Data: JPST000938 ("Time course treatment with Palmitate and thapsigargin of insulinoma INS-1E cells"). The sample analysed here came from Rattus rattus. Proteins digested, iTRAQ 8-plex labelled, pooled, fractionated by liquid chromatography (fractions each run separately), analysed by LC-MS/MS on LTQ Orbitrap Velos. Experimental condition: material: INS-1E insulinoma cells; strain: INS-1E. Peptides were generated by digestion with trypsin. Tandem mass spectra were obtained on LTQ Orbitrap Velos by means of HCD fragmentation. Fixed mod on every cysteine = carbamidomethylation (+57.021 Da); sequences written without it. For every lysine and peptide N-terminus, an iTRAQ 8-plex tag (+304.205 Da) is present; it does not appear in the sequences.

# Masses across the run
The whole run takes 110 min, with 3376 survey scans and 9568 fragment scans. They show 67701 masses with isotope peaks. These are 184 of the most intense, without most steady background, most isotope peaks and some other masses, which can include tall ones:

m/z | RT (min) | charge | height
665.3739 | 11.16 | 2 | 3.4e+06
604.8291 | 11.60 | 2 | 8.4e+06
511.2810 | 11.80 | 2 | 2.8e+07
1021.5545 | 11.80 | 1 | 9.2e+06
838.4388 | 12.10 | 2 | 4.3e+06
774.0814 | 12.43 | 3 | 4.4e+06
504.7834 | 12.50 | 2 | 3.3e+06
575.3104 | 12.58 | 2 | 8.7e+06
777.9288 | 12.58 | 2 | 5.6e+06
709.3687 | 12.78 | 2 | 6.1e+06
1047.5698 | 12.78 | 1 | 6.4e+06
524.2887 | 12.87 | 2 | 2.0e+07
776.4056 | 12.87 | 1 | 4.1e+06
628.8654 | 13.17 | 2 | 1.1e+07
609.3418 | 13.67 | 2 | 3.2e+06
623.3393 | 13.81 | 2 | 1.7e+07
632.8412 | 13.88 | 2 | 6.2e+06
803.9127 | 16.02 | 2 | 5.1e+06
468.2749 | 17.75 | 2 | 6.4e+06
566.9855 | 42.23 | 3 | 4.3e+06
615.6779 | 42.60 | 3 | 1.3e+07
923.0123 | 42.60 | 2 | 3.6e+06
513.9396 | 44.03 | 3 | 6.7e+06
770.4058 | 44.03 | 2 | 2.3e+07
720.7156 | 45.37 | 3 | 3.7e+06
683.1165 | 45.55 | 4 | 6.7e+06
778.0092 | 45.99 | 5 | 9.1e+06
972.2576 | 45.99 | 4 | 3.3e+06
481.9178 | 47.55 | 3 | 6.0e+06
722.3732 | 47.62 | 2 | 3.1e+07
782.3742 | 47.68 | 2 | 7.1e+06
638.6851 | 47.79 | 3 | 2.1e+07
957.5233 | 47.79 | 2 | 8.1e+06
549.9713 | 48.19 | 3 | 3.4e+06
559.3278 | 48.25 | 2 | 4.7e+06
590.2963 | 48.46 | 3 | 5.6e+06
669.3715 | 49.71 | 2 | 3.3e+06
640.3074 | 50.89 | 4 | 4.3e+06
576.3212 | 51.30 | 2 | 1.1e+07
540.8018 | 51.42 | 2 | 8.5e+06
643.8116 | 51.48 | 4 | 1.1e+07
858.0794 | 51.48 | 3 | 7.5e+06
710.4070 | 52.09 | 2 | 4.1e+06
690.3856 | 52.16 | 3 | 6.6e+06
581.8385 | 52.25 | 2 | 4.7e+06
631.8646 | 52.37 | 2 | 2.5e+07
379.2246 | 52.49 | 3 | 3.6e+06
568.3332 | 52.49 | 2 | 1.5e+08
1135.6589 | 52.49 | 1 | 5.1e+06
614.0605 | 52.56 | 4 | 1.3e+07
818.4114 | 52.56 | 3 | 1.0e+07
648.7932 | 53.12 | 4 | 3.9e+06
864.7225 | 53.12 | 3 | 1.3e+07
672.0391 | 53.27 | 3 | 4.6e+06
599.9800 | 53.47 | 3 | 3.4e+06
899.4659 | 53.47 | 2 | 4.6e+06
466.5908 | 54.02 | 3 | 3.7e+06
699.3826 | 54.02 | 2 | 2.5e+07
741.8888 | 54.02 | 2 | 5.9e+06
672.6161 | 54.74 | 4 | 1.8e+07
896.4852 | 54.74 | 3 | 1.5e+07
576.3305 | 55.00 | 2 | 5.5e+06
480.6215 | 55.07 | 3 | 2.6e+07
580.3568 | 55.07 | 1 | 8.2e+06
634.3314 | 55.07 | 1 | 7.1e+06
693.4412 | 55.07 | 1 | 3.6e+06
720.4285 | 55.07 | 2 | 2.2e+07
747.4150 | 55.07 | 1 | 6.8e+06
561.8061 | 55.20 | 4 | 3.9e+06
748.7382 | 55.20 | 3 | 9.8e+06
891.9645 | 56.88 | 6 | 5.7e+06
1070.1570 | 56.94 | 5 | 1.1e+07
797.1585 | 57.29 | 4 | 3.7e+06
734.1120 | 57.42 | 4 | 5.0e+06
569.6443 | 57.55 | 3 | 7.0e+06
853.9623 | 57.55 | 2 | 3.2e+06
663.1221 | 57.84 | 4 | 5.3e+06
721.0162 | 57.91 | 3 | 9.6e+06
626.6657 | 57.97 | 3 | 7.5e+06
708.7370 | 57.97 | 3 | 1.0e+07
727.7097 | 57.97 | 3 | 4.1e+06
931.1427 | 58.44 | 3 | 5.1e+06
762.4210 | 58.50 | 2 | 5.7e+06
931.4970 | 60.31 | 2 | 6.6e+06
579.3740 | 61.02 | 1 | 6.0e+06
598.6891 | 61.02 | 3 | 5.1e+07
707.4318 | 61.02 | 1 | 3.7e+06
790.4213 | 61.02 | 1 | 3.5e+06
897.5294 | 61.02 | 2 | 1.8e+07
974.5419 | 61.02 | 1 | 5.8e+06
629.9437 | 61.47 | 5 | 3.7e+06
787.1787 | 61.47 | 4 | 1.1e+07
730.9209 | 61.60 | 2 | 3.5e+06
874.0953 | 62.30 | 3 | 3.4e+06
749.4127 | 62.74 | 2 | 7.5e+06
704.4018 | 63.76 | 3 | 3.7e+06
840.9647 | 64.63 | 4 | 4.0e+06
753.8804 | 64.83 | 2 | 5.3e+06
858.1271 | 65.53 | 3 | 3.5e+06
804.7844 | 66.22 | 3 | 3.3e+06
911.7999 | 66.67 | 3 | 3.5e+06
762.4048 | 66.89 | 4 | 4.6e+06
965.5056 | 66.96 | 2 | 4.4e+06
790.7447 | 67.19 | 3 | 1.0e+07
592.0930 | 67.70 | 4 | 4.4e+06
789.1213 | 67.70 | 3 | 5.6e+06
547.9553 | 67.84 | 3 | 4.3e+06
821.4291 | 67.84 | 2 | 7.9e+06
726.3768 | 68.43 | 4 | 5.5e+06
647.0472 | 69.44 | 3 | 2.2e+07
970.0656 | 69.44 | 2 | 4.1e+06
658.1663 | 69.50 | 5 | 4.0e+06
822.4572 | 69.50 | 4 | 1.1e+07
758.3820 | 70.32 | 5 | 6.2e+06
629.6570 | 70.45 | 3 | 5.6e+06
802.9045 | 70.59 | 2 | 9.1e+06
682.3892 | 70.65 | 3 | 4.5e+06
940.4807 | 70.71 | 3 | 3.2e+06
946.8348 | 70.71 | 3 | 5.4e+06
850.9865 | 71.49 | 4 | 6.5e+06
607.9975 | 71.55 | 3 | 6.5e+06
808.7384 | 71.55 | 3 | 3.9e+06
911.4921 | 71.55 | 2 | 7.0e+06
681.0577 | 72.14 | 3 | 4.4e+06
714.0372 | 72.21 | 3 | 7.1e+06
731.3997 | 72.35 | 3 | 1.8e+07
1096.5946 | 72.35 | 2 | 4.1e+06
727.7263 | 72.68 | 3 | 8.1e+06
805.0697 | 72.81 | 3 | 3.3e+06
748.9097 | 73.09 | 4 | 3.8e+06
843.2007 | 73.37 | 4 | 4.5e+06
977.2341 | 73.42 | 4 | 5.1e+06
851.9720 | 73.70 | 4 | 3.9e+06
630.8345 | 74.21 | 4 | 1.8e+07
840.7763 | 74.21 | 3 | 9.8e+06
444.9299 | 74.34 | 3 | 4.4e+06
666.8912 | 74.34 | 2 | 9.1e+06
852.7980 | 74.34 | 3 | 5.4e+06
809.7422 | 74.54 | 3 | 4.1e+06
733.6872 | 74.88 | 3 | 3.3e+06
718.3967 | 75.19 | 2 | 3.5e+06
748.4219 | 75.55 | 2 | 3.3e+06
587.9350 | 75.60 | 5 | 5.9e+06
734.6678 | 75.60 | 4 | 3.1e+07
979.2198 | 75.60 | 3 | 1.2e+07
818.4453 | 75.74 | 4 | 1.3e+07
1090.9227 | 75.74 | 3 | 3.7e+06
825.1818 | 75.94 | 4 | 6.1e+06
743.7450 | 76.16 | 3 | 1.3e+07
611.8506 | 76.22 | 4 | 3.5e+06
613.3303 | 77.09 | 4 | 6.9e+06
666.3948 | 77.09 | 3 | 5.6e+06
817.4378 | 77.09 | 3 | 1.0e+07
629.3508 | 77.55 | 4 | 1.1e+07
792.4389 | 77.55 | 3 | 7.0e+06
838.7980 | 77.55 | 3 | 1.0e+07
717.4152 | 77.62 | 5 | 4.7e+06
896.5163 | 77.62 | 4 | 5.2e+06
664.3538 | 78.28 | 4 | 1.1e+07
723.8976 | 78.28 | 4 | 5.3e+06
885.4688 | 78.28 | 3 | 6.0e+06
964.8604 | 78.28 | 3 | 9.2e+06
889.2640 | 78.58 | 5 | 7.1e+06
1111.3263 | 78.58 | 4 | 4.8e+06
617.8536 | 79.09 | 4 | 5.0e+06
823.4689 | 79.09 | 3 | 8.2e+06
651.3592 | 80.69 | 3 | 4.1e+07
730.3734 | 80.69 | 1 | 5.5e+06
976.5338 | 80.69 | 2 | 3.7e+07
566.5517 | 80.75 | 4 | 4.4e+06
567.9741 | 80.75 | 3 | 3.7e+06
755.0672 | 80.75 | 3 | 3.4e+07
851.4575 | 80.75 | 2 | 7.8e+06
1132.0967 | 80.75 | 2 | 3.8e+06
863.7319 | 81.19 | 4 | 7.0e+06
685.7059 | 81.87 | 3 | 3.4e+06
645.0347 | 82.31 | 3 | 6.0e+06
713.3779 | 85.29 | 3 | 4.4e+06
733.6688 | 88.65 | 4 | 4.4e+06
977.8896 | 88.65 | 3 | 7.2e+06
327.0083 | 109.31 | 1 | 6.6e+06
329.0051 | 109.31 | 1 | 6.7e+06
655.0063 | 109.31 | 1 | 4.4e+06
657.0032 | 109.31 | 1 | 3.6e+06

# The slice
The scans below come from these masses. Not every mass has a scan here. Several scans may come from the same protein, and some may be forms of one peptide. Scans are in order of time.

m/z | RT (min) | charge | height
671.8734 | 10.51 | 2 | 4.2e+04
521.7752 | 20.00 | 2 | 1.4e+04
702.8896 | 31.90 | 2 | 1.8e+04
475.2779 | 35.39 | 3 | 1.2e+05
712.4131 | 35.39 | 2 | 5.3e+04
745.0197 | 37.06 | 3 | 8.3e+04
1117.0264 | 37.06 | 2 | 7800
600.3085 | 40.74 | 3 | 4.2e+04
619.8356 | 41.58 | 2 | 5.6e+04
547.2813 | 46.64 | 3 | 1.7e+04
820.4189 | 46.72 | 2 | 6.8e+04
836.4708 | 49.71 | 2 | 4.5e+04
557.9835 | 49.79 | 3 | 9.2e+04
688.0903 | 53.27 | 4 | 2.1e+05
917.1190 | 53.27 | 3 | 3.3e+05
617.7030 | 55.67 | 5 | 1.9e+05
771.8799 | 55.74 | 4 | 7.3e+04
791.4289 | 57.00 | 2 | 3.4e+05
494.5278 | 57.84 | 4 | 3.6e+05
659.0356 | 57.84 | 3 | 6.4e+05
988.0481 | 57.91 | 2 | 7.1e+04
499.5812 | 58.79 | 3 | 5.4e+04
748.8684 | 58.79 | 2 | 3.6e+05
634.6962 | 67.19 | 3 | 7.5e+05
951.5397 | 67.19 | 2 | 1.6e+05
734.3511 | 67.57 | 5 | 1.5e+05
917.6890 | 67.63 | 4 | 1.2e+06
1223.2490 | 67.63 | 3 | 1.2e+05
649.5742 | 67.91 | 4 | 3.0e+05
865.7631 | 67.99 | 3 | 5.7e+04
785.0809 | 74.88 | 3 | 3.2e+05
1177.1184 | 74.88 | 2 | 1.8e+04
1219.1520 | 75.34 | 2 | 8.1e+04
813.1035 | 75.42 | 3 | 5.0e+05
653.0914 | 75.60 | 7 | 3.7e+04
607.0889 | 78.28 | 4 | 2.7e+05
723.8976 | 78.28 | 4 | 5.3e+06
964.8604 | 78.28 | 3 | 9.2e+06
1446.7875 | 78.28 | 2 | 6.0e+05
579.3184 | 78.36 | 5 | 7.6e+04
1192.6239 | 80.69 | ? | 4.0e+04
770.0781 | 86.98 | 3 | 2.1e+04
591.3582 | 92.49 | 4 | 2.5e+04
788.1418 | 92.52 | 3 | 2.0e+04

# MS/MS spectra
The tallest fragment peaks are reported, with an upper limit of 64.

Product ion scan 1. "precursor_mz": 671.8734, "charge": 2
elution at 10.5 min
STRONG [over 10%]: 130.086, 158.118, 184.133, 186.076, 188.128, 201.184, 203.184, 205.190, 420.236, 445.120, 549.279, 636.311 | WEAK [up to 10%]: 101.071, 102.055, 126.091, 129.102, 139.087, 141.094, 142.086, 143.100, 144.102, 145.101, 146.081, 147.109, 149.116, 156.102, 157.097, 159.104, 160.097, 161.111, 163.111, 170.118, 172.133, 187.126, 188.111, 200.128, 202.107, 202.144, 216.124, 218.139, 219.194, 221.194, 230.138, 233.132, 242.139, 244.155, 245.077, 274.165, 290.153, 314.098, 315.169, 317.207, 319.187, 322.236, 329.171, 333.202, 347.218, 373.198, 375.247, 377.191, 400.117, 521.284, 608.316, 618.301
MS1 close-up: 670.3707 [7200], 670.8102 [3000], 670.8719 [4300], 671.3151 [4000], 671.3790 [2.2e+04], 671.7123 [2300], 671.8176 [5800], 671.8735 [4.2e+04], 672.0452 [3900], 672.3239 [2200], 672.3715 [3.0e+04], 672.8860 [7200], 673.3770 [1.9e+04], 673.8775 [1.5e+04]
What it could be:
1. DESAQGK: high, 90%
Source protein: Transcription factor A, mitochondrial (Tfam, Q91ZW1, Rattus norvegicus)
Peak labels:
420.236 b1
549.279 b2
636.311 b3
618.301 b3-H2O
521.284 a2
608.316 a3
101.071 imm(Q)
102.055 imm(E)

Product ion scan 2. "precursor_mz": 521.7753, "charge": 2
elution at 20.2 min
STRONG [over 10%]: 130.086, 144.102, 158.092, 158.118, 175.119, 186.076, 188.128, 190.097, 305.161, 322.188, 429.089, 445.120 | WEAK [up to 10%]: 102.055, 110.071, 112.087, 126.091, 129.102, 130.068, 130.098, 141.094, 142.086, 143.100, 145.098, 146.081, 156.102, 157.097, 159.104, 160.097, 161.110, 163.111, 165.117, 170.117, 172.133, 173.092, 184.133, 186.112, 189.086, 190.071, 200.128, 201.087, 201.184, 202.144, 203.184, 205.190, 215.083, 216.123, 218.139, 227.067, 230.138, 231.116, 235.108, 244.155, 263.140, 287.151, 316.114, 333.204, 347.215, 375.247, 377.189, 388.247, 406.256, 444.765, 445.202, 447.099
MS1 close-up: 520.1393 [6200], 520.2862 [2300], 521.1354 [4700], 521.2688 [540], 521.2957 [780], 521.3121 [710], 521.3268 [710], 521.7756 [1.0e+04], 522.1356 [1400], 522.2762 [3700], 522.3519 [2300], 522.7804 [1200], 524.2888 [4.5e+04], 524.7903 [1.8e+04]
What it could be: unidentified

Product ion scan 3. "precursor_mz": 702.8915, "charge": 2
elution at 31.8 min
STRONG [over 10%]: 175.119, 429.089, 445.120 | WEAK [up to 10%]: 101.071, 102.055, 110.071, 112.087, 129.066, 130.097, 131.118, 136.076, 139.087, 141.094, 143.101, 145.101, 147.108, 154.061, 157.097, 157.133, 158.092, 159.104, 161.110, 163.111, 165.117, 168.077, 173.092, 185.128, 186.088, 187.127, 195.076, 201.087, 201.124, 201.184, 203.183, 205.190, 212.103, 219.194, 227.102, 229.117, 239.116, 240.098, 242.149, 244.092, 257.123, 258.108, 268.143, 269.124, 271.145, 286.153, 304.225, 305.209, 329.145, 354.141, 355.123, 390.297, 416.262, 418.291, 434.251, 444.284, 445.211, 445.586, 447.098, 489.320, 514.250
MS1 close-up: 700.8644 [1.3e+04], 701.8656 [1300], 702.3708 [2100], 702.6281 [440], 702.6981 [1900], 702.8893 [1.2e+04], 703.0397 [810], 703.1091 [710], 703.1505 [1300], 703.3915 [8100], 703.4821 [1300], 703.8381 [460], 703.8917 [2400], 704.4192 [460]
What it could be: no confident match

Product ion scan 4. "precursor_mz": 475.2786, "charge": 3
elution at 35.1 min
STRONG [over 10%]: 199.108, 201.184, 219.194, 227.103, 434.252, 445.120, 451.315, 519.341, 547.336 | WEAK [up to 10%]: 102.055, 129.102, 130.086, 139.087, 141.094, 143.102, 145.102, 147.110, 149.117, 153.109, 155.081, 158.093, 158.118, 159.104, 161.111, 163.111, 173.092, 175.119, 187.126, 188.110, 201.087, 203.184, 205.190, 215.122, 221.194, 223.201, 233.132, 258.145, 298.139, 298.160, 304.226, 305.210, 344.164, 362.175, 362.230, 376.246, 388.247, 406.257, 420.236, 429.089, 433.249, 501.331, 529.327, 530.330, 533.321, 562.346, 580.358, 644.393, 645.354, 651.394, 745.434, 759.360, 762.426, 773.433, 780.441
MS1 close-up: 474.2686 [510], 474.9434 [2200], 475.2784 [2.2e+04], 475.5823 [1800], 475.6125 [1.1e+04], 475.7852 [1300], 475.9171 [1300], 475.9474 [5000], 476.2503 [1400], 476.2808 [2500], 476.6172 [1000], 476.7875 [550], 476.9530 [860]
What it could be:
1. ELPEAEK: very high, 99%
Source protein: Transcription factor A, mitochondrial (Tfam, Q91ZW1, Rattus norvegicus)
Peak labels:
451.315 y1
580.358 y2
651.394 y3
780.441 y4
434.252 b1
547.336 b2
644.393 b3
773.433 b4
562.346 y2-H2O
762.426 y4-H2O
529.327 b2-H2O
406.257 a1
519.341 a2
745.434 a4
173.092 int. EA-CO
199.108 int. PE-CO
201.087 int. EA
227.103 int. PE
298.139 int. PEA
102.055 imm(E)
305.210 intact tag

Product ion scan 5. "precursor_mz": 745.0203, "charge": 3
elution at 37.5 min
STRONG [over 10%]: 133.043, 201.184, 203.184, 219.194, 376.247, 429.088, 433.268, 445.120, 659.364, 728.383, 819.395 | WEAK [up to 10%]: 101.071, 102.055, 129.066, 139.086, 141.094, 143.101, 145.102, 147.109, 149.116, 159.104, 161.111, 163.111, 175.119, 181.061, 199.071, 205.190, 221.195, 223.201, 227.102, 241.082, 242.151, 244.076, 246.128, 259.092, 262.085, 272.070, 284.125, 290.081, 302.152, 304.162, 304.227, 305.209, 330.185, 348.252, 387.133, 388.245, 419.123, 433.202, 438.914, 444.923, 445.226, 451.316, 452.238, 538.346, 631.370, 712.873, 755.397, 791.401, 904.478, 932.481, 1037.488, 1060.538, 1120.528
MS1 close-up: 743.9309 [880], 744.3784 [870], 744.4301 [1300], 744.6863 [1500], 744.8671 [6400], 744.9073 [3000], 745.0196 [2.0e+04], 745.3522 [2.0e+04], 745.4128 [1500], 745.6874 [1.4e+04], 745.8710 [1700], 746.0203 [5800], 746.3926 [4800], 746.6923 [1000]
What it could be:
1. AGPECLQCEEGCSK: very high, 99%
Source protein: Nuclear transcription factor, X-box binding-like 1 (Nfxl1, F1LNF3, Rattus norvegicus)
Peak labels:
451.316 y1
538.346 y2
755.397 y4
376.247 b1
433.268 b2
659.364 b4
819.395 b5
932.481 b6
1060.538 b7
348.252 a1
631.370 a4
791.401 a5
904.478 a6
284.125 int. GPE
387.133 int. PEC
419.123 int. CEE
101.071 imm(Q)
102.055 imm(E)
133.043 imm(C(cam))
305.209 intact tag

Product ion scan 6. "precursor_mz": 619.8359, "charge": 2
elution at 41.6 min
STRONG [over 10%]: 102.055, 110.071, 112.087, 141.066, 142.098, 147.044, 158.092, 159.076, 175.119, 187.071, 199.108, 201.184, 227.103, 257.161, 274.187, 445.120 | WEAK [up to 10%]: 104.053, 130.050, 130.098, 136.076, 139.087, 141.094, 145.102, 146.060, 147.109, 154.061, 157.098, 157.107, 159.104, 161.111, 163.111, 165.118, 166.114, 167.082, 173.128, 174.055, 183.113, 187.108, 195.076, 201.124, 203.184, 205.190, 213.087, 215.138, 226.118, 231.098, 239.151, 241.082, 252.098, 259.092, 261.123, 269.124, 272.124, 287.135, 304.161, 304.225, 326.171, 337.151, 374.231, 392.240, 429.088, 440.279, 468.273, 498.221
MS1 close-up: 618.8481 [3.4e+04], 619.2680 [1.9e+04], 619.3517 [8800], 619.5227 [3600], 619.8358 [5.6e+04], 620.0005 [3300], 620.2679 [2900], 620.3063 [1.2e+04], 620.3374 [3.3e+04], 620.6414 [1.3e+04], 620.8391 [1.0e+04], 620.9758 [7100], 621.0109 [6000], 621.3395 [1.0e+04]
What it could be:
1. YPEVGDVR: low, 50%
Source protein: Transmembrane protein 43 (Tmem43, Q5XIP9, Rattus norvegicus), if the peptide is right
Peak labels:
175.119 y1
274.187 y2
468.273 b1
157.107 y1-H2O
158.092 y1-NH3
257.161 y2-NH3
440.279 a1
272.124 int. VGD
326.171 int. PEV
498.221 int. PEVGD
102.055 imm(E)
112.087 imm(R-NH3)
136.076 imm(Y)

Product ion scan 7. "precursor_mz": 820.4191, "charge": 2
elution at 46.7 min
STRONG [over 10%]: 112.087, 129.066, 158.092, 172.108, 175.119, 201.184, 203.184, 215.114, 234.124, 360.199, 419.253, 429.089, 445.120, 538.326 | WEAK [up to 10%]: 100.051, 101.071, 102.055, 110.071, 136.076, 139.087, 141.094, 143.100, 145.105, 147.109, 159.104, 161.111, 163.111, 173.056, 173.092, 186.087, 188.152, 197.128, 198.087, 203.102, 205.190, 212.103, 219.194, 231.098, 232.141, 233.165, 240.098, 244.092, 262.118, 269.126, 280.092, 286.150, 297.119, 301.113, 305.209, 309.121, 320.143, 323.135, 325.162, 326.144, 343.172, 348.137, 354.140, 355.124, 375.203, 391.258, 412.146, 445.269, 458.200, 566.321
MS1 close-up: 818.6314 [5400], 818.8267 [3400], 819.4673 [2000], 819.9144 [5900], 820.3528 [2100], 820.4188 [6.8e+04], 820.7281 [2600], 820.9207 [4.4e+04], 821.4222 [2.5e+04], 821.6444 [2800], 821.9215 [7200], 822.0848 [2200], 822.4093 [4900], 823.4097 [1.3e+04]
What it could be:
1. NFLTEQGADGAGR: high, 90%
Source protein: Neurogenic differentiation factor 2 (Neurod2, Q63689, Rattus norvegicus)
Peak labels:
175.119 y1
232.141 y2
360.199 y4
419.253 b1
566.321 b2
158.092 y1-NH3
215.114 y2-NH3
286.150 y3-NH3
343.172 y4-NH3
458.200 y5-NH3
391.258 a1
538.326 a2
186.087 int. GAG
244.092 int. GAD
301.113 int. GADG
101.071 imm(Q)
102.055 imm(E)
112.087 imm(R-NH3)
305.209 intact tag

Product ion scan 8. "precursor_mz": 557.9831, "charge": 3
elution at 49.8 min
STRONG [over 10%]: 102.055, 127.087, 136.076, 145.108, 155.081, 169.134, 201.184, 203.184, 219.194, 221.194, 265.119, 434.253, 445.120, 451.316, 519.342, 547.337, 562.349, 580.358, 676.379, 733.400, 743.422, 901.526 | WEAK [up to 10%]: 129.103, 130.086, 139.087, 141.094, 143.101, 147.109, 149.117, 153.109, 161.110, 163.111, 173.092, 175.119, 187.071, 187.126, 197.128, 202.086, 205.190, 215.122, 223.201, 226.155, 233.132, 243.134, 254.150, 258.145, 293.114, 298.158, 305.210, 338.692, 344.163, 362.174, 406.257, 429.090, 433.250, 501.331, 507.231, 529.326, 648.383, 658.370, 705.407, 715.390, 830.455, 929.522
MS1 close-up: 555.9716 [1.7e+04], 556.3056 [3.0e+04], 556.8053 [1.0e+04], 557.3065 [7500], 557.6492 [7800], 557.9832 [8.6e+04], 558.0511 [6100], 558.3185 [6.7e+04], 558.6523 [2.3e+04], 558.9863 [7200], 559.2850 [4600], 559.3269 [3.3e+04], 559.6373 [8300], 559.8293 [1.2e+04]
What it could be:
1. ELEGPVYEK: very high, 99%
Source protein: SLIT-ROBO Rho GTPase activating protein 3 (Srgap3, A0A8I6GHT9, Rattus norvegicus)
Peak labels:
451.316 y1
580.358 y2
743.422 y3
434.253 b1
547.337 b2
676.379 b3
733.400 b4
830.455 b5
929.522 b6
562.349 y2-H2O
529.326 b2-H2O
658.370 b3-H2O
715.390 b4-H2O
406.257 a1
519.342 a2
648.383 a3
705.407 a4
901.526 a6
127.087 int. GP-CO
155.081 int. GP
169.134 int. PV-CO
187.071 int. EG
197.128 int. PV
243.134 int. LE
254.150 int. GPV
265.119 int. YE-CO
293.114 int. YE
102.055 imm(E)
136.076 imm(Y)
305.210 intact tag

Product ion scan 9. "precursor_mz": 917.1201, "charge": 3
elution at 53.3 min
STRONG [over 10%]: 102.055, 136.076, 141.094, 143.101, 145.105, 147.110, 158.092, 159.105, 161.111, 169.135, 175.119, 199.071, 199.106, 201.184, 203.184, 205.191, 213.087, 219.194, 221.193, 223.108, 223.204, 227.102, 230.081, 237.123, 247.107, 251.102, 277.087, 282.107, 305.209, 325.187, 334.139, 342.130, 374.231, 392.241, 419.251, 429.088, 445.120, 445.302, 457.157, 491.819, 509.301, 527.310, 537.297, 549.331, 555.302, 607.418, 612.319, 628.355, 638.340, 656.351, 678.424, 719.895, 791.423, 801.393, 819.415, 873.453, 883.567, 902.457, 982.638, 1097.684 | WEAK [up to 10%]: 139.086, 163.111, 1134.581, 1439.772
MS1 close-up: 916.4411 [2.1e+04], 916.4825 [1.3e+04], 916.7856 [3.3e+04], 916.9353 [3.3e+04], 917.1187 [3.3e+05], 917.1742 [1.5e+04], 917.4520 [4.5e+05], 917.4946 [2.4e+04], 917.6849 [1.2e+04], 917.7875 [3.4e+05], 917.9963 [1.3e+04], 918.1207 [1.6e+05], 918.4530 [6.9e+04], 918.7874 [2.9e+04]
What it could be:
1. SYTYM[Oxidation]ESEPEDDVYLKR: very high, 99%
Source protein: Large ribosomal subunit protein uL1m (Mrpl1, D3ZFE9, Rattus norvegicus)
Peak labels:
175.119 y1
607.418 y2
883.567 y4
982.638 y5
491.819 y5²⁺
549.331 y6²⁺
719.895 y9²⁺
392.241 b1
555.302 b2
656.351 b3
819.415 b4
158.092 y1-NH3
537.297 b2-H2O
638.340 b3-H2O
801.393 b4-H2O
902.457 b5-CH4SO
527.310 a2
628.355 a3
791.423 a4
199.106 int. EP-CO
227.102 int. EP
277.087 int. M[Oxidation]E
342.130 int. PED
457.157 int. PEDD
102.055 imm(E)
136.076 imm(Y)
305.209 intact tag

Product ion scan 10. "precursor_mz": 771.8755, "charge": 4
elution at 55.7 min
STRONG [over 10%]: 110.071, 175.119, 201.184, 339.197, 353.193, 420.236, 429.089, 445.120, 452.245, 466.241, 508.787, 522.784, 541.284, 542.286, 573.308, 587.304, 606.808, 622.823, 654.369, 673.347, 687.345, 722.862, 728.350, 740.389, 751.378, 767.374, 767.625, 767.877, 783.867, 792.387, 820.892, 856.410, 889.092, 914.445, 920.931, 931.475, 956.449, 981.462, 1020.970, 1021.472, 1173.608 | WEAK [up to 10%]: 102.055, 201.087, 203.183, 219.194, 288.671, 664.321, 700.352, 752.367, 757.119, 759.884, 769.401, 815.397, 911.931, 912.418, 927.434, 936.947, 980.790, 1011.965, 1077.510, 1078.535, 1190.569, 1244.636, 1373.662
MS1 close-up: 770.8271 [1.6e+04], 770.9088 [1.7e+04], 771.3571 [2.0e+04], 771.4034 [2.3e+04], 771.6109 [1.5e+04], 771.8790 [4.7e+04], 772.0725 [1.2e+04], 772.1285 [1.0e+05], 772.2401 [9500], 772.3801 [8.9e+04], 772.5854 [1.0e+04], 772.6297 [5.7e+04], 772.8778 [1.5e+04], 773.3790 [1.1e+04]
What it could be:
1. DREPELEAEAGQGADEASRDIASAHR: very high, 99%
Source protein: Formin homology 2 domain containing 3 (Fhod3, F1LRX2, Rattus norvegicus)
Peak labels:
175.119 y1
541.284 y5
654.369 y6
769.401 y7
542.286 y10²⁺
606.808 y11²⁺
664.321 y12²⁺
728.350 y14²⁺
792.387 y15²⁺
820.892 y16²⁺
856.410 y17²⁺
920.931 y18²⁺
956.449 y19²⁺
1020.970 y20²⁺
1077.510 y21²⁺
1190.569 y23²⁺
889.092 y25³⁺
420.236 b1
288.671 b2²⁺
353.193 b3²⁺
931.475 b5
466.241 b5²⁺
522.784 b6²⁺
1173.608 b7
587.304 b7²⁺
1244.636 b8
622.823 b8²⁺
687.345 b9²⁺
722.862 b10²⁺
751.378 b11²⁺
815.397 b12²⁺
936.947 b15²⁺
752.367 y7-NH3
783.867 y15-NH3²⁺
911.931 y18-H2O²⁺
912.418 y18-NH3²⁺
1011.965 y20-H2O²⁺
914.445 b5-NH3
767.374 p-H2O⁴⁺
767.625 p-NH3⁴⁺
201.087 int. EA
102.055 imm(E)
110.071 imm(H)
767.877 p-NH3⁴⁺ isotope
1021.472 y20²⁺ isotope

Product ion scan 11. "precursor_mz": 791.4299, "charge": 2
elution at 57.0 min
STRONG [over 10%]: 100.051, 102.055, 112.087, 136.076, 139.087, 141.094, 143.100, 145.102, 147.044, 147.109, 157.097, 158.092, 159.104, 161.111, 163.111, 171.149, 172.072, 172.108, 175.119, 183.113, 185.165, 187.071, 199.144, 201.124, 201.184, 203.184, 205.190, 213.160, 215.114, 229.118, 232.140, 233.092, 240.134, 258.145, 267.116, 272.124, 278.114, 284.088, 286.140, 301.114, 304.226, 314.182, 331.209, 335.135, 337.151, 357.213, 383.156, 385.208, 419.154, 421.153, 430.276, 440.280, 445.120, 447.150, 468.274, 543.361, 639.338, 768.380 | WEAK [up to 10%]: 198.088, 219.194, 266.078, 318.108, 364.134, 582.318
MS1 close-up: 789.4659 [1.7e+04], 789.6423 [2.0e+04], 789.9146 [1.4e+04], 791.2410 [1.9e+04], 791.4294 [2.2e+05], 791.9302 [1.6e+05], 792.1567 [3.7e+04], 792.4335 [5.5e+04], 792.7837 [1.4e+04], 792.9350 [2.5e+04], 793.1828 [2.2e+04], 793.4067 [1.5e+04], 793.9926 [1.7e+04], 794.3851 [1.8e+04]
What it could be:
1. YNGEVGDIVVGR: very high, 99%
Source protein: Exosome complex component RRP4 (Exosc2, A6JU28, Rattus norvegicus)
Peak labels:
175.119 y1
232.140 y2
331.209 y3
430.276 y4
543.361 y5
468.274 b1
582.318 b2
639.338 b3
768.380 b4
158.092 y1-NH3
215.114 y2-NH3
314.182 y3-NH3
440.280 a1
272.124 int. VGD
286.140 int. GEV
301.114 int. NGE
385.208 int. VGDI
102.055 imm(E)
112.087 imm(R-NH3)
136.076 imm(Y)

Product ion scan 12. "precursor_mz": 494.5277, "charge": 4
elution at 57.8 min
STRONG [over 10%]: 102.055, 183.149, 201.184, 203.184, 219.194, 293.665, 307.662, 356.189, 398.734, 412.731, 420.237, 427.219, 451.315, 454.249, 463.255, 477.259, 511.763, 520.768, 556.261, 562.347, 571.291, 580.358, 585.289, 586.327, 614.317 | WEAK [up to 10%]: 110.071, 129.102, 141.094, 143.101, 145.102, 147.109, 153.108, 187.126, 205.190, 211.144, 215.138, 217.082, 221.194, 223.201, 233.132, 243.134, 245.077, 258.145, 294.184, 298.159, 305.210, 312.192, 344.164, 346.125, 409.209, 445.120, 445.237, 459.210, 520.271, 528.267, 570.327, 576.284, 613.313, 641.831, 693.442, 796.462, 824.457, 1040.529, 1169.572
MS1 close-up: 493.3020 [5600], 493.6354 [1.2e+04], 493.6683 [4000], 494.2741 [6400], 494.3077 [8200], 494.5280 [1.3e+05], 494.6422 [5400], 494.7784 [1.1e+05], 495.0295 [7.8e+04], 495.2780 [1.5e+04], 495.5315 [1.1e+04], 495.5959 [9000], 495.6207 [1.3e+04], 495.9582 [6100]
What it could be:
1. DGHPITDELLEK: very high, 99%
Source protein: Neurolysin, mitochondrial (Nln, P42676, Rattus norvegicus)
Peak labels:
451.315 y1
580.358 y2
693.442 y3
420.237 b1
477.259 b2
614.317 b3
307.662 b3²⁺
356.189 b4²⁺
824.457 b5
412.731 b5²⁺
463.255 b6²⁺
1040.529 b7
520.768 b7²⁺
1169.572 b8
585.289 b8²⁺
641.831 b9²⁺
562.347 y2-H2O
454.249 b6-H2O²⁺
511.763 b7-H2O²⁺
576.284 b8-H2O²⁺
586.327 a3
796.462 a5
183.149 int. PI-CO
211.144 int. PI
215.138 int. IT
217.082 int. TD
243.134 int. EL
245.077 int. DE
294.184 int. PIT-H2O
312.192 int. PIT
346.125 int. TDE
427.219 int. PITD
459.210 int. ITDE
556.261 int. PITDE
102.055 imm(E)
110.071 imm(H)
305.210 intact tag

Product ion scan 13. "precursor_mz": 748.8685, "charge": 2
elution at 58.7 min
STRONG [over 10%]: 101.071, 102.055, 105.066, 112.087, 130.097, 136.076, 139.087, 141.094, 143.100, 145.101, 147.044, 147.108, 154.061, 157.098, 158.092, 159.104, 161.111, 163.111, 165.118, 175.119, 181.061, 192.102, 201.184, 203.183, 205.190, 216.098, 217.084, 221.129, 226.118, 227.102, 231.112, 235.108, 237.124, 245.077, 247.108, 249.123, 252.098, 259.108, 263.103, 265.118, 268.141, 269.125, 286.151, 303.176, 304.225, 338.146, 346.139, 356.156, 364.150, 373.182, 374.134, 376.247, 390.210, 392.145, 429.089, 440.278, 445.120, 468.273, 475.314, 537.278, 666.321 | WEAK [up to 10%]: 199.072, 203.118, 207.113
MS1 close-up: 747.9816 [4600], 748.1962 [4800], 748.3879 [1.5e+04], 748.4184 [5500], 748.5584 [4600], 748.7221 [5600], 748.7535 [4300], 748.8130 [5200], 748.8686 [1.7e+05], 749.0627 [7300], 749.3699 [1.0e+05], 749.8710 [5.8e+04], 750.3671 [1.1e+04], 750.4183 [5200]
What it could be:
1. YTFDEFSQR: very high, 99%
Source protein: Unconventional myosin-VIIb (Myo7b, F1M885, Rattus norvegicus)
Peak labels:
175.119 y1
303.176 y2
390.210 y3
537.278 y4
666.321 y5
468.273 b1
158.092 y1-NH3
286.151 y2-NH3
373.182 y3-NH3
440.278 a1
346.139 int. TFD-H2O
364.150 int. TFD
374.134 int. FDE-H2O
392.145 int. FDE
101.071 imm(Q)
102.055 imm(E)
112.087 imm(R-NH3)
136.076 imm(Y)

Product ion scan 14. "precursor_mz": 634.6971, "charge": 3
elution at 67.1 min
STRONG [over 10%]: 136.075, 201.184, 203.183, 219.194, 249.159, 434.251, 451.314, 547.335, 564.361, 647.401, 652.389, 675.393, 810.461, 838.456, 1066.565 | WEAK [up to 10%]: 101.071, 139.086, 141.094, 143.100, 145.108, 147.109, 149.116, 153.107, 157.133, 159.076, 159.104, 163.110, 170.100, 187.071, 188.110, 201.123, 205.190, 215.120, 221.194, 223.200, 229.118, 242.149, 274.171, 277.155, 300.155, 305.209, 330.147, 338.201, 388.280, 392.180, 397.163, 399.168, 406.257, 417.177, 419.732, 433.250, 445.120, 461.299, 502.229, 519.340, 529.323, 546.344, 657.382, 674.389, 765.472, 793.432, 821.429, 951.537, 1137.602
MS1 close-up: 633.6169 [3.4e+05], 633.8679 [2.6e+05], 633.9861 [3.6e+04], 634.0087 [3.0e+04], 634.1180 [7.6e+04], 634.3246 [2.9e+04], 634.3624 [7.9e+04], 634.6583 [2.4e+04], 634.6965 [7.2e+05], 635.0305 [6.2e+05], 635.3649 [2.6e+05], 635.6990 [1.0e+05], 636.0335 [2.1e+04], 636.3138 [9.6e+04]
What it could be:
1. ELQYIDAISNK: very high, 99%
Source protein: BAR/IMD domain-containing adapter protein 2 (Baiap2, Q6GMN2, Rattus norvegicus)
Peak labels:
451.314 y1
652.389 y3
765.472 y4
434.251 b1
547.335 b2
675.393 b3
838.456 b4
951.537 b5
1066.565 b6
1137.602 b7
529.323 b2-H2O
657.382 b3-H2O
821.429 b4-NH3
406.257 a1
519.340 a2
647.401 a3
810.461 a4
159.076 int. DA-CO
187.071 int. DA
201.123 int. IS
229.118 int. ID
242.149 int. LQ
249.159 int. YI-CO
277.155 int. YI
300.155 int. IDA
392.180 int. YID
101.071 imm(Q)
136.075 imm(Y)
305.209 intact tag

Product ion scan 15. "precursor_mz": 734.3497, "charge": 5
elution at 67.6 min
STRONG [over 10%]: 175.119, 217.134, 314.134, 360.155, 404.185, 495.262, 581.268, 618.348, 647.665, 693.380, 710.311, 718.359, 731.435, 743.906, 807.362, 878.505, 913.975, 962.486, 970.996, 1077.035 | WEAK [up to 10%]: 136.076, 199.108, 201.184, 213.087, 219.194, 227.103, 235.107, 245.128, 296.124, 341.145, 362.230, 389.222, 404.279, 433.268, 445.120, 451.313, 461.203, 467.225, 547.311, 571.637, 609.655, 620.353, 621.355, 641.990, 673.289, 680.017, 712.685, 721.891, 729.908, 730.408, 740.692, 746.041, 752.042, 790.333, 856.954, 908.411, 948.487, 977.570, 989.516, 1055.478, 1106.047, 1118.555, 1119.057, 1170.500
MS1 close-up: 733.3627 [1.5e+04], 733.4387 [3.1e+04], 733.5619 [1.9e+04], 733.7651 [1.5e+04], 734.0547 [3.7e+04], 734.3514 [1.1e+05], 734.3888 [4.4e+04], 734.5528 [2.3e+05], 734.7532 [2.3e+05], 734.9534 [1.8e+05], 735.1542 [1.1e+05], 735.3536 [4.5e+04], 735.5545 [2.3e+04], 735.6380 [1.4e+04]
What it could be:
1. GAGGALFVHRDTPENNPDTPFDFTPENYER: very high, 99%
Source protein: NADH dehydrogenase [ubiquinone] flavoprotein 2, mitochondrial (Ndufv2, P19234, Rattus norvegicus)
Peak labels:
175.119 y1
467.225 y3
581.268 y4
710.311 y5
807.362 y6
404.185 y6²⁺
908.411 y7
1055.478 y8
1170.500 y9
362.230 b1
433.268 b2
547.311 b4
618.348 b5
731.435 b6
878.505 b7
977.570 b8
693.380 b11²⁺
743.906 b12²⁺
856.954 b14²⁺
571.637 b14³⁺
913.975 b15²⁺
609.655 b15³⁺
970.996 b16²⁺
647.665 b16³⁺
680.017 b17³⁺
1077.035 b18²⁺
718.359 b18³⁺
752.042 b19³⁺
790.333 y6-NH3
962.486 b16-NH3²⁺
1118.555 b19-H2O²⁺
1119.057 b19-NH3²⁺
199.108 int. TP
213.087 int. PD
217.134 int. PF-CO
227.103 int. PE
245.128 int. PF
296.124 int. DTP-H2O
314.134 int. DTP
341.145 int. PEN
360.155 int. PFD
389.222 int. GALF
461.203 int. DTPF
673.289 int. PDTPFD
136.076 imm(Y)

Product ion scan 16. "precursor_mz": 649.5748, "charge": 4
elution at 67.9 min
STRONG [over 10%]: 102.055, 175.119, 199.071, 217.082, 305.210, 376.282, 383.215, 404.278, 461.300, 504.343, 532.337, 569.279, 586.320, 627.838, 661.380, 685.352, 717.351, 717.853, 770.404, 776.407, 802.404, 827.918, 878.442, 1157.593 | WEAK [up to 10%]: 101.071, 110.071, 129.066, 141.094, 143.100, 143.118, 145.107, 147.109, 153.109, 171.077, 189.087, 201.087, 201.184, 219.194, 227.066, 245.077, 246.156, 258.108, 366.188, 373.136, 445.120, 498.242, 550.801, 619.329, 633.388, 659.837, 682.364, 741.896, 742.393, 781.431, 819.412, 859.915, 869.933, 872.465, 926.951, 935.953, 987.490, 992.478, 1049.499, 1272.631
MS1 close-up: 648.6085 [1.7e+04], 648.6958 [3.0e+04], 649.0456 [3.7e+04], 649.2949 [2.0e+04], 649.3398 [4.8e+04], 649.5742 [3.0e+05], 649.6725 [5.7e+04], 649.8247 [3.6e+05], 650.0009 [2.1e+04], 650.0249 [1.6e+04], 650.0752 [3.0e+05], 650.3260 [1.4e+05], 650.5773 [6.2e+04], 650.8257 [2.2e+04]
What it could be:
1. VGAEDTDGIDM[Oxidation]AYRVLADHAR: very high, 99%
Source protein: Alanine--tRNA ligase, cytoplasmic (Aars1, P50475, Rattus norvegicus)
Peak labels:
175.119 y1
246.156 y2
383.215 y3
498.242 y4
569.279 y5
682.364 y6
781.431 y7
550.801 y9²⁺
586.320 y10²⁺
659.837 y11²⁺
717.351 y12²⁺
802.404 y14²⁺
859.915 y15²⁺
404.278 b1
461.300 b2
532.337 b3
661.380 b4
776.407 b5
992.478 b7
1049.499 b8
366.188 y3-NH3
627.838 y11-CH4SO²⁺
685.352 y12-CH4SO²⁺
770.404 y14-CH4SO²⁺
827.918 y15-CH4SO²⁺
376.282 a1
504.343 a3
633.388 a4
101.071 int. GA-CO
129.066 int. GA
189.087 int. DT-CO
199.071 int. DT-H2O
201.087 int. AE
217.082 int. DT
227.066 int. ED-H2O
245.077 int. ED
258.108 int. GAE
373.136 int. GAED
102.055 imm(E)
110.071 imm(H)
305.210 intact tag
717.853 y12²⁺ isotope

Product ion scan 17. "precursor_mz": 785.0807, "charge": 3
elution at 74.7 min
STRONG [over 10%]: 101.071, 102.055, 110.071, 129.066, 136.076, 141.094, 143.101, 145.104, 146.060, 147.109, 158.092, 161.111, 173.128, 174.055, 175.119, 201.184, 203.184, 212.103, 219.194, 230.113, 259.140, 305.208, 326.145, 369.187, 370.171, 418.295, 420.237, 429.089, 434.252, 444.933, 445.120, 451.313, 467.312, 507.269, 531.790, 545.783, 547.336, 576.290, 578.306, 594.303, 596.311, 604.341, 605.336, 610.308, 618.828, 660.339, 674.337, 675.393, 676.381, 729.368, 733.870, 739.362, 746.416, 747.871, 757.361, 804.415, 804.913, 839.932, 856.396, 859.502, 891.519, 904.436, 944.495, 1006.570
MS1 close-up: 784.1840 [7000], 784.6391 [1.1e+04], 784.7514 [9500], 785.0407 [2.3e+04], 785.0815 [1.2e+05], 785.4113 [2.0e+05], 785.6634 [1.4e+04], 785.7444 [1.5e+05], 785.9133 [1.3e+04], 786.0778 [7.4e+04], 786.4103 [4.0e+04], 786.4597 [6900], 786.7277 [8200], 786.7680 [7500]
What it could be:
1. ELEREEEQFLAASLQTR: very high, 99%
Source protein: Rabenosyn, RAB effector (Rbsn, D3ZL11, Rattus norvegicus)
Peak labels:
175.119 y1
604.341 y5
746.416 y7
859.502 y8
1006.570 y9
434.252 b1
547.336 b2
676.381 b3
545.783 b6²⁺
610.308 b7²⁺
674.337 b8²⁺
747.871 b9²⁺
804.415 b10²⁺
839.932 b11²⁺
158.092 y1-NH3
259.140 y2-NH3
944.495 b5-NH3
739.362 b9-NH3²⁺
212.103 int. QT-H2O
230.113 int. QT
101.071 imm(Q)
102.055 imm(E)
305.208 intact tag
605.336 y5 isotope
804.913 b10²⁺ isotope

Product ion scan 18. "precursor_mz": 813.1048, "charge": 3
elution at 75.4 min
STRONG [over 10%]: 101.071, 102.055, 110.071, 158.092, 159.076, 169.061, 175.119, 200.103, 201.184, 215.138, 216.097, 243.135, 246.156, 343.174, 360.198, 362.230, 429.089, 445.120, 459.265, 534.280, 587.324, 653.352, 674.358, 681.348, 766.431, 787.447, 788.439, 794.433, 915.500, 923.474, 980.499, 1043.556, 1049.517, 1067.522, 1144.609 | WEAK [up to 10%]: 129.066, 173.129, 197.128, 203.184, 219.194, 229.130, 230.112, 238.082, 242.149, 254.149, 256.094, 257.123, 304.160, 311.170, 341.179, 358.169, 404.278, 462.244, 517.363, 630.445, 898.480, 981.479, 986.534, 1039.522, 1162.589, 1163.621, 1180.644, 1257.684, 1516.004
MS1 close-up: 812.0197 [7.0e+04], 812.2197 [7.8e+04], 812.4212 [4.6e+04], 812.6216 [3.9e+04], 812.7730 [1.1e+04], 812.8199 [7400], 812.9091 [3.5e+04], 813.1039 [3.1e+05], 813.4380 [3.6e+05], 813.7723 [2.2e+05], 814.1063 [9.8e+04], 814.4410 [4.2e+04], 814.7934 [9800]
What it could be:
1. GGDFLEGSIITGAQLSQVNAR: very high, 99%
Source protein: Peroxisomal acyl-coenzyme A oxidase 1 (Acox1, P07872, Rattus norvegicus)
Peak labels:
175.119 y1
246.156 y2
360.198 y3
459.265 y4
587.324 y5
674.358 y6
787.447 y7
915.500 y8
986.534 y9
1043.556 y10
1144.609 y11
1257.684 y12
362.230 b1
534.280 b3
681.348 b4
794.433 b5
923.474 b6
980.499 b7
1067.522 b8
158.092 y1-NH3
229.130 y2-NH3
343.174 y3-NH3
898.480 y8-NH3
1049.517 b8-H2O
1162.589 b9-H2O
653.352 a4
766.431 a5
1039.522 a8
129.066 int. GA
159.076 int. TG
197.128 int. IT-H2O
200.103 int. AQ
215.138 int. IT
216.097 int. SQ
230.112 int. TGA
242.149 int. QL
243.135 int. LE
257.123 int. GAQ
358.169 int. TGAQ
101.071 imm(Q)
102.055 imm(E)
788.439 y7 isotope

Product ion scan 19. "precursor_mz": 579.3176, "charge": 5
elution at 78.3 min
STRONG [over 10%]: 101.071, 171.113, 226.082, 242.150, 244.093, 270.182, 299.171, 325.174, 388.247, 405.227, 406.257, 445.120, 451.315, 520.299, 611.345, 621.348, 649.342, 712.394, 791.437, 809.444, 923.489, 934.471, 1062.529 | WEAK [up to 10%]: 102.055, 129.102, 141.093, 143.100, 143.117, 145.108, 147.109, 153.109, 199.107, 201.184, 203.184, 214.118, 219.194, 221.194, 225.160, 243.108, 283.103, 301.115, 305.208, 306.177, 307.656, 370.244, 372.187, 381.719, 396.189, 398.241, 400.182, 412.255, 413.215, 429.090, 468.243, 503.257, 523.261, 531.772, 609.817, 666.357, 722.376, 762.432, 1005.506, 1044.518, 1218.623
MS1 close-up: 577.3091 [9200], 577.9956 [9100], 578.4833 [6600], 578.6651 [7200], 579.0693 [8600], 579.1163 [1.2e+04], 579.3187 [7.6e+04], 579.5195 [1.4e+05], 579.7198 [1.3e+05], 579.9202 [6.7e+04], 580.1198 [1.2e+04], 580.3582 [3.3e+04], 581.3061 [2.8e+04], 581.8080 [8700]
What it could be:
1. TNELGDAGVGLVLQGLQNPTCK: very high, 99%
Source protein: Ribonuclease inhibitor (Rnh1, P29315, Rattus norvegicus)
Peak labels:
451.315 y1
611.345 y2
306.177 y2²⁺
712.394 y3
809.444 y4
405.227 y4²⁺
923.489 y5
406.257 b1
520.299 b2
649.342 b3
762.432 b4
934.471 b6
1005.506 b7
1062.529 b8
1218.623 b10
791.437 y4-H2O
666.357 y9-H2O²⁺
1044.518 b8-H2O
621.348 a3
143.117 int. LG-CO
171.113 int. LG
199.107 int. PT
214.118 int. GVG
226.082 int. NE-H2O
242.150 int. LQ
243.108 int. QN
244.093 int. NE
270.182 int. VGL
299.171 int. LQG
301.115 int. GDAG
398.241 int. VLQG
412.255 int. LQGL
413.215 int. GLQN
101.071 imm(Q)
102.055 imm(E)
305.208 intact tag

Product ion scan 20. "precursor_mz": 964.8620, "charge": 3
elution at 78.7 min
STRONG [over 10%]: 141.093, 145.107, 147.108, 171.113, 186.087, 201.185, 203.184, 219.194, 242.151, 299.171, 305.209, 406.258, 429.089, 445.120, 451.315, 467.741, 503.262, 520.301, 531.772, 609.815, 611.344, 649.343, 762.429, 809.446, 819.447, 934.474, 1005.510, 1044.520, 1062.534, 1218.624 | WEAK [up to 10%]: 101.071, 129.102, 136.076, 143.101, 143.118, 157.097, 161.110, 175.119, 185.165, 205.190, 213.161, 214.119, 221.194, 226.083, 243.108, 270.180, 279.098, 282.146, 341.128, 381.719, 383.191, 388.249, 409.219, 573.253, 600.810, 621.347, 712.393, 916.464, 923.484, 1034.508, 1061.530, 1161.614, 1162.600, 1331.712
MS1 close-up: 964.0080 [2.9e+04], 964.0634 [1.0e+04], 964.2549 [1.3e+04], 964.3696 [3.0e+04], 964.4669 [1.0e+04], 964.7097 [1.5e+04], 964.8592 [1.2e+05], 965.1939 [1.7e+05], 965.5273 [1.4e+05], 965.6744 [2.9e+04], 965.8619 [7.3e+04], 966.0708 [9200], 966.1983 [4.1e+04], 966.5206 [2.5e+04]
The same neutral mass as scan 19, in a different charge state and at about the same time. Recurring here: that scan's b7, b8, b10, y1, y2, y3, y4 and y5.
What it could be:
1. TNELGDAGVGLVLQGLQNPTCK: very high, 99%
Source protein: Ribonuclease inhibitor (Rnh1, P29315, Rattus norvegicus)
Peak labels:
451.315 y1
611.344 y2
712.393 y3
809.446 y4
923.484 y5
406.258 b1
520.301 b2
649.343 b3
762.429 b4
819.447 b5
934.474 b6
1005.510 b7
1062.534 b8
1218.624 b10
1331.712 b11
1034.508 y6-NH3
916.464 b6-H2O
1044.520 b8-H2O
621.347 a3
129.102 int. GV-CO
143.118 int. LG-CO
157.097 int. GV
171.113 int. LG
185.165 int. LV-CO
186.087 int. QG
213.161 int. LV
214.119 int. GVG
242.151 int. LQ
243.108 int. QN
270.180 int. VGL
299.171 int. LQG
101.071 imm(Q)
305.209 intact tag

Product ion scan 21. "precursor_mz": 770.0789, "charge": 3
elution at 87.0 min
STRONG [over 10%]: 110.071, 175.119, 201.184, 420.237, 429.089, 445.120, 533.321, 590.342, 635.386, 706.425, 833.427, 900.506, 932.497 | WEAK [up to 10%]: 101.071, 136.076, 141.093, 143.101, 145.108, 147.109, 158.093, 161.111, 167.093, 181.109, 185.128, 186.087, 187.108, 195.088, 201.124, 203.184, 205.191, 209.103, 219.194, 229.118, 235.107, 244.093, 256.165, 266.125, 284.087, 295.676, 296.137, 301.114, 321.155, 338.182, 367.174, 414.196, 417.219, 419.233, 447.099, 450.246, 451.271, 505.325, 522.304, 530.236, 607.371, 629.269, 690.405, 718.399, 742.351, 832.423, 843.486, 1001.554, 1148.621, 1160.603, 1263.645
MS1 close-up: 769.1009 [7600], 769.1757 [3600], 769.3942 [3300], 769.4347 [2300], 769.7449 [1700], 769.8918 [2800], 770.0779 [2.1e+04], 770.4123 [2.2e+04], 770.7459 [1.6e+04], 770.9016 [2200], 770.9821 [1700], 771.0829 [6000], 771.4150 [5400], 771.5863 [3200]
What it could be:
1. DLGQDVIDFTGHALALYR: very high, 99%
Source protein: Rab GDP dissociation inhibitor alpha (Gdi1, P50398, Rattus norvegicus)
Peak labels:
175.119 y1
338.182 y2
451.271 y3
522.304 y4
635.386 y5
706.425 y6
843.486 y7
900.506 y8
1001.554 y9
1148.621 y10
1263.645 y11
420.237 b1
533.321 b2
590.342 b3
718.399 b4
833.427 b5
932.497 b6
1160.603 b8
158.093 y1-NH3
321.155 y2-NH3
505.325 a2
690.405 a4
167.093 int. GH-CO
181.109 int. HA-CO
185.128 int. AL
186.087 int. GQ
195.088 int. GH
201.124 int. ID-CO
209.103 int. HA
229.118 int. ID
244.093 int. QD
256.165 int. ALA
266.125 int. GHA
296.137 int. TGH
301.114 int. GQD
367.174 int. TGHA
414.196 int. LGQD
101.071 imm(Q)
110.071 imm(H)
136.076 imm(Y)

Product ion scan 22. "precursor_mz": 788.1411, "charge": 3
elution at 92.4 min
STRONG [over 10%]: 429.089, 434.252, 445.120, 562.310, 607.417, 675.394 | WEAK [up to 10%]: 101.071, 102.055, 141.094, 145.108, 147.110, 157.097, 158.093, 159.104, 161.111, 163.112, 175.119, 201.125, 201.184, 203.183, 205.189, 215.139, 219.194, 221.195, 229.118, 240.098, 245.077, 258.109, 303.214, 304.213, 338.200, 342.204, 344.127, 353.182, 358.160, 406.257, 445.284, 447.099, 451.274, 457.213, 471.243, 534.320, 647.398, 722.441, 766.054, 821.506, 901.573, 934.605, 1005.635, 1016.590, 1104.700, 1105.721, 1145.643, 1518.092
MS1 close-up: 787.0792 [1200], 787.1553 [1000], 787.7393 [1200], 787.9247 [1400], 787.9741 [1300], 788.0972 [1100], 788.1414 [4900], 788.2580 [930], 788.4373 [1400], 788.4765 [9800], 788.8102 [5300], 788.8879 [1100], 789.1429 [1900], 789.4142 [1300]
What it could be:
1. EQLLLDELVALVDKR: very high, 99%
Source protein: EH domain binding protein 1 (Ehbp1, F1LVX2, Rattus norvegicus)
Peak labels:
175.119 y1
607.417 y2
304.213 y2²⁺
722.441 y3
821.506 y4
934.605 y5
1005.635 y6
1104.700 y7
434.252 b1
562.310 b2
675.394 b3
901.573 b5
1016.590 b6
1145.643 b7
158.093 y1-NH3
406.257 a1
534.320 a2
647.398 a3
342.204 int. LLD
358.160 int. LDE
471.243 int. LLDE
101.071 imm(Q)
102.055 imm(E)
1105.721 y7 isotope

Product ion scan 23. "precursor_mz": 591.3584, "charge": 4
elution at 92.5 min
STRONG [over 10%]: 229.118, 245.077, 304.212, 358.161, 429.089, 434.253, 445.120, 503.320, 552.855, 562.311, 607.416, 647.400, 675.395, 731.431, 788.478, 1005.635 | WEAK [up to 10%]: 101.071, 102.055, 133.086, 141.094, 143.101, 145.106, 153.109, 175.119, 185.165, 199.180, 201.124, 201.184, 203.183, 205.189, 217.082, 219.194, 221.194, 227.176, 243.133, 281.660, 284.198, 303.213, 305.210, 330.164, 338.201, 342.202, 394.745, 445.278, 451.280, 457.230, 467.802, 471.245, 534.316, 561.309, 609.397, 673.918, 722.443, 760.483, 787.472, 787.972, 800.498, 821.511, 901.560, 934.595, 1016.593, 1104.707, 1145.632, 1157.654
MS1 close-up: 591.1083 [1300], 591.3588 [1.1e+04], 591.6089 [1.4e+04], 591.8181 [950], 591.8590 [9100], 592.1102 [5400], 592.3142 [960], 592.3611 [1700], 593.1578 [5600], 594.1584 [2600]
Same neutral mass as scan 22, in a different charge state and at about the same time. Shared peaks include scan 22's y1, y2, y2²⁺, y3, y4, y5, y6 and y7.
What it could be:
1. EQLLLDELVALVDKR: very high, 99%
Source protein: EH domain binding protein 1 (Ehbp1, F1LVX2, Rattus norvegicus)
Peak labels:
175.119 y1
607.416 y2
304.212 y2²⁺
722.443 y3
821.511 y4
934.595 y5
467.802 y5²⁺
1005.635 y6
503.320 y6²⁺
1104.707 y7
552.855 y7²⁺
609.397 y8²⁺
673.918 y9²⁺
731.431 y10²⁺
787.972 y11²⁺
434.253 b1
562.311 b2
675.395 b3
788.478 b4
901.560 b5
1016.593 b6
1145.632 b7
534.316 a2
647.400 a3
760.483 a4
199.180 int. LL-CO
201.124 int. LD-CO
217.082 int. DE-CO
227.176 int. LL
229.118 int. LD
243.133 int. EL
245.077 int. DE
284.198 int. LVA
342.202 int. LLD
358.161 int. LDE
457.230 int. DELV
471.245 int. LLDE
101.071 imm(Q)
102.055 imm(E)
305.210 intact tag

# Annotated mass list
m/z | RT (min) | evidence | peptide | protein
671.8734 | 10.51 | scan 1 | DESAQGK | Tfam
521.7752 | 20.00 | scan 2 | unknown | -
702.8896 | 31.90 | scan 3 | unknown | -
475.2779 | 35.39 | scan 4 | ELPEAEK | Tfam
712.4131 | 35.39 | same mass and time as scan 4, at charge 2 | ELPEAEK | Tfam
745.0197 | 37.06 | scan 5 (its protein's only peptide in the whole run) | AGPECLQCEEGCSK | Nfxl1 (rests on one peptide)
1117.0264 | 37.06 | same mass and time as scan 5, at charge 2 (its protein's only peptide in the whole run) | AGPECLQCEEGCSK | Nfxl1 (rests on one peptide)
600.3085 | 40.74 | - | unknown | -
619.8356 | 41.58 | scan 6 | YPEVGDVR (only a guess) | Tmem43, if the peptide is right
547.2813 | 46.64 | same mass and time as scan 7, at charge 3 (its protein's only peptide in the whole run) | NFLTEQGADGAGR | Neurod2 (rests on one peptide)
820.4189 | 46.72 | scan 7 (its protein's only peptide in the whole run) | NFLTEQGADGAGR | Neurod2 (rests on one peptide)
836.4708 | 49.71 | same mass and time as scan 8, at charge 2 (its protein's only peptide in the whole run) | ELEGPVYEK | Srgap3 (rests on one peptide)
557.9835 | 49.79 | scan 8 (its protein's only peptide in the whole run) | ELEGPVYEK | Srgap3 (rests on one peptide)
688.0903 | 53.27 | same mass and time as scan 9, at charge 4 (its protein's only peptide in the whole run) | SYTYM[Oxidation]ESEPEDDVYLKR | Mrpl1 (rests on one peptide)
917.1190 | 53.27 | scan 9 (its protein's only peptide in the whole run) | SYTYM[Oxidation]ESEPEDDVYLKR | Mrpl1 (rests on one peptide)
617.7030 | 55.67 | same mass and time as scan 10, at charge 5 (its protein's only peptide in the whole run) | DREPELEAEAGQGADEASRDIASAHR | Fhod3 (rests on one peptide)
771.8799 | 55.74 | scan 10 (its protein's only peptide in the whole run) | DREPELEAEAGQGADEASRDIASAHR | Fhod3 (rests on one peptide)
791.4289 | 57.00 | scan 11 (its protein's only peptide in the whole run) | YNGEVGDIVVGR | Exosc2 (rests on one peptide)
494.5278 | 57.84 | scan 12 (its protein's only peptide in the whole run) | DGHPITDELLEK | Nln (rests on one peptide)
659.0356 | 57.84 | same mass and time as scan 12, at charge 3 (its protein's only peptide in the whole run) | DGHPITDELLEK | Nln (rests on one peptide)
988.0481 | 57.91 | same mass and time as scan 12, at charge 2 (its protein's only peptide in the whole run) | DGHPITDELLEK | Nln (rests on one peptide)
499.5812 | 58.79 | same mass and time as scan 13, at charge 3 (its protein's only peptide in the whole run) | YTFDEFSQR | Myo7b (rests on one peptide)
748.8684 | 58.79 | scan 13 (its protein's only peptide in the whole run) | YTFDEFSQR | Myo7b (rests on one peptide)
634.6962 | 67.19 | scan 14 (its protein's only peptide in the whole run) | ELQYIDAISNK | Baiap2 (rests on one peptide)
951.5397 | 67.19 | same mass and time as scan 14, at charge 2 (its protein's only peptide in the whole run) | ELQYIDAISNK | Baiap2 (rests on one peptide)
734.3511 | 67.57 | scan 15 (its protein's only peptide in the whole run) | GAGGALFVHRDTPENNPDTPFDFTPENYER | Ndufv2 (rests on one peptide)
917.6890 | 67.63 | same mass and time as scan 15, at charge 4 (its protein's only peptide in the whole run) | GAGGALFVHRDTPENNPDTPFDFTPENYER | Ndufv2 (rests on one peptide)
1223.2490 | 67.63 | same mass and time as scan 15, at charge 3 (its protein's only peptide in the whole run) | GAGGALFVHRDTPENNPDTPFDFTPENYER | Ndufv2 (rests on one peptide)
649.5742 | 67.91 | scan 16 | VGAEDTDGIDM[Oxidation]AYRVLADHAR | Aars1
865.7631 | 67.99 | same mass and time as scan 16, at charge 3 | VGAEDTDGIDM[Oxidation]AYRVLADHAR | Aars1
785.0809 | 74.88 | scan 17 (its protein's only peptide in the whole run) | ELEREEEQFLAASLQTR | Rbsn (rests on one peptide)
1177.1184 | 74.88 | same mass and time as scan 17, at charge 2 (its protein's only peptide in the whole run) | ELEREEEQFLAASLQTR | Rbsn (rests on one peptide)
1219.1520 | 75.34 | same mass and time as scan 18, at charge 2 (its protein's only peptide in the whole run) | GGDFLEGSIITGAQLSQVNAR | Acox1 (rests on one peptide)
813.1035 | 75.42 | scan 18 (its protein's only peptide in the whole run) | GGDFLEGSIITGAQLSQVNAR | Acox1 (rests on one peptide)
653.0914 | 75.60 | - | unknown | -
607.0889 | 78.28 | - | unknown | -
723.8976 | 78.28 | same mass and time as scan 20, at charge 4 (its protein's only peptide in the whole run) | TNELGDAGVGLVLQGLQNPTCK | Rnh1 (rests on one peptide)
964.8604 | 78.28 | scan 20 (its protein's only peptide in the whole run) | TNELGDAGVGLVLQGLQNPTCK | Rnh1 (rests on one peptide)
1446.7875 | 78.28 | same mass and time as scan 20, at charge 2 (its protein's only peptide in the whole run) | TNELGDAGVGLVLQGLQNPTCK | Rnh1 (rests on one peptide)
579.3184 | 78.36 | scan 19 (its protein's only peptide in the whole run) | TNELGDAGVGLVLQGLQNPTCK | Rnh1 (rests on one peptide)
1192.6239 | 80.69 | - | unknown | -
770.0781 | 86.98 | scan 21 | DLGQDVIDFTGHALALYR | Gdi1
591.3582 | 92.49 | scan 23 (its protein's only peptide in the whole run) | EQLLLDELVALVDKR | Ehbp1 (rests on one peptide)
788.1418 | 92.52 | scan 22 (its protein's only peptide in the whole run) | EQLLLDELVALVDKR | Ehbp1 (rests on one peptide)

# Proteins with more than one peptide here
- Scans 1 and 4: 2 peptides of Transcription factor A, mitochondrial (Tfam, Q91ZW1, Rattus norvegicus). These scans cover residues 89-95 and 174-180 of its 244 residues.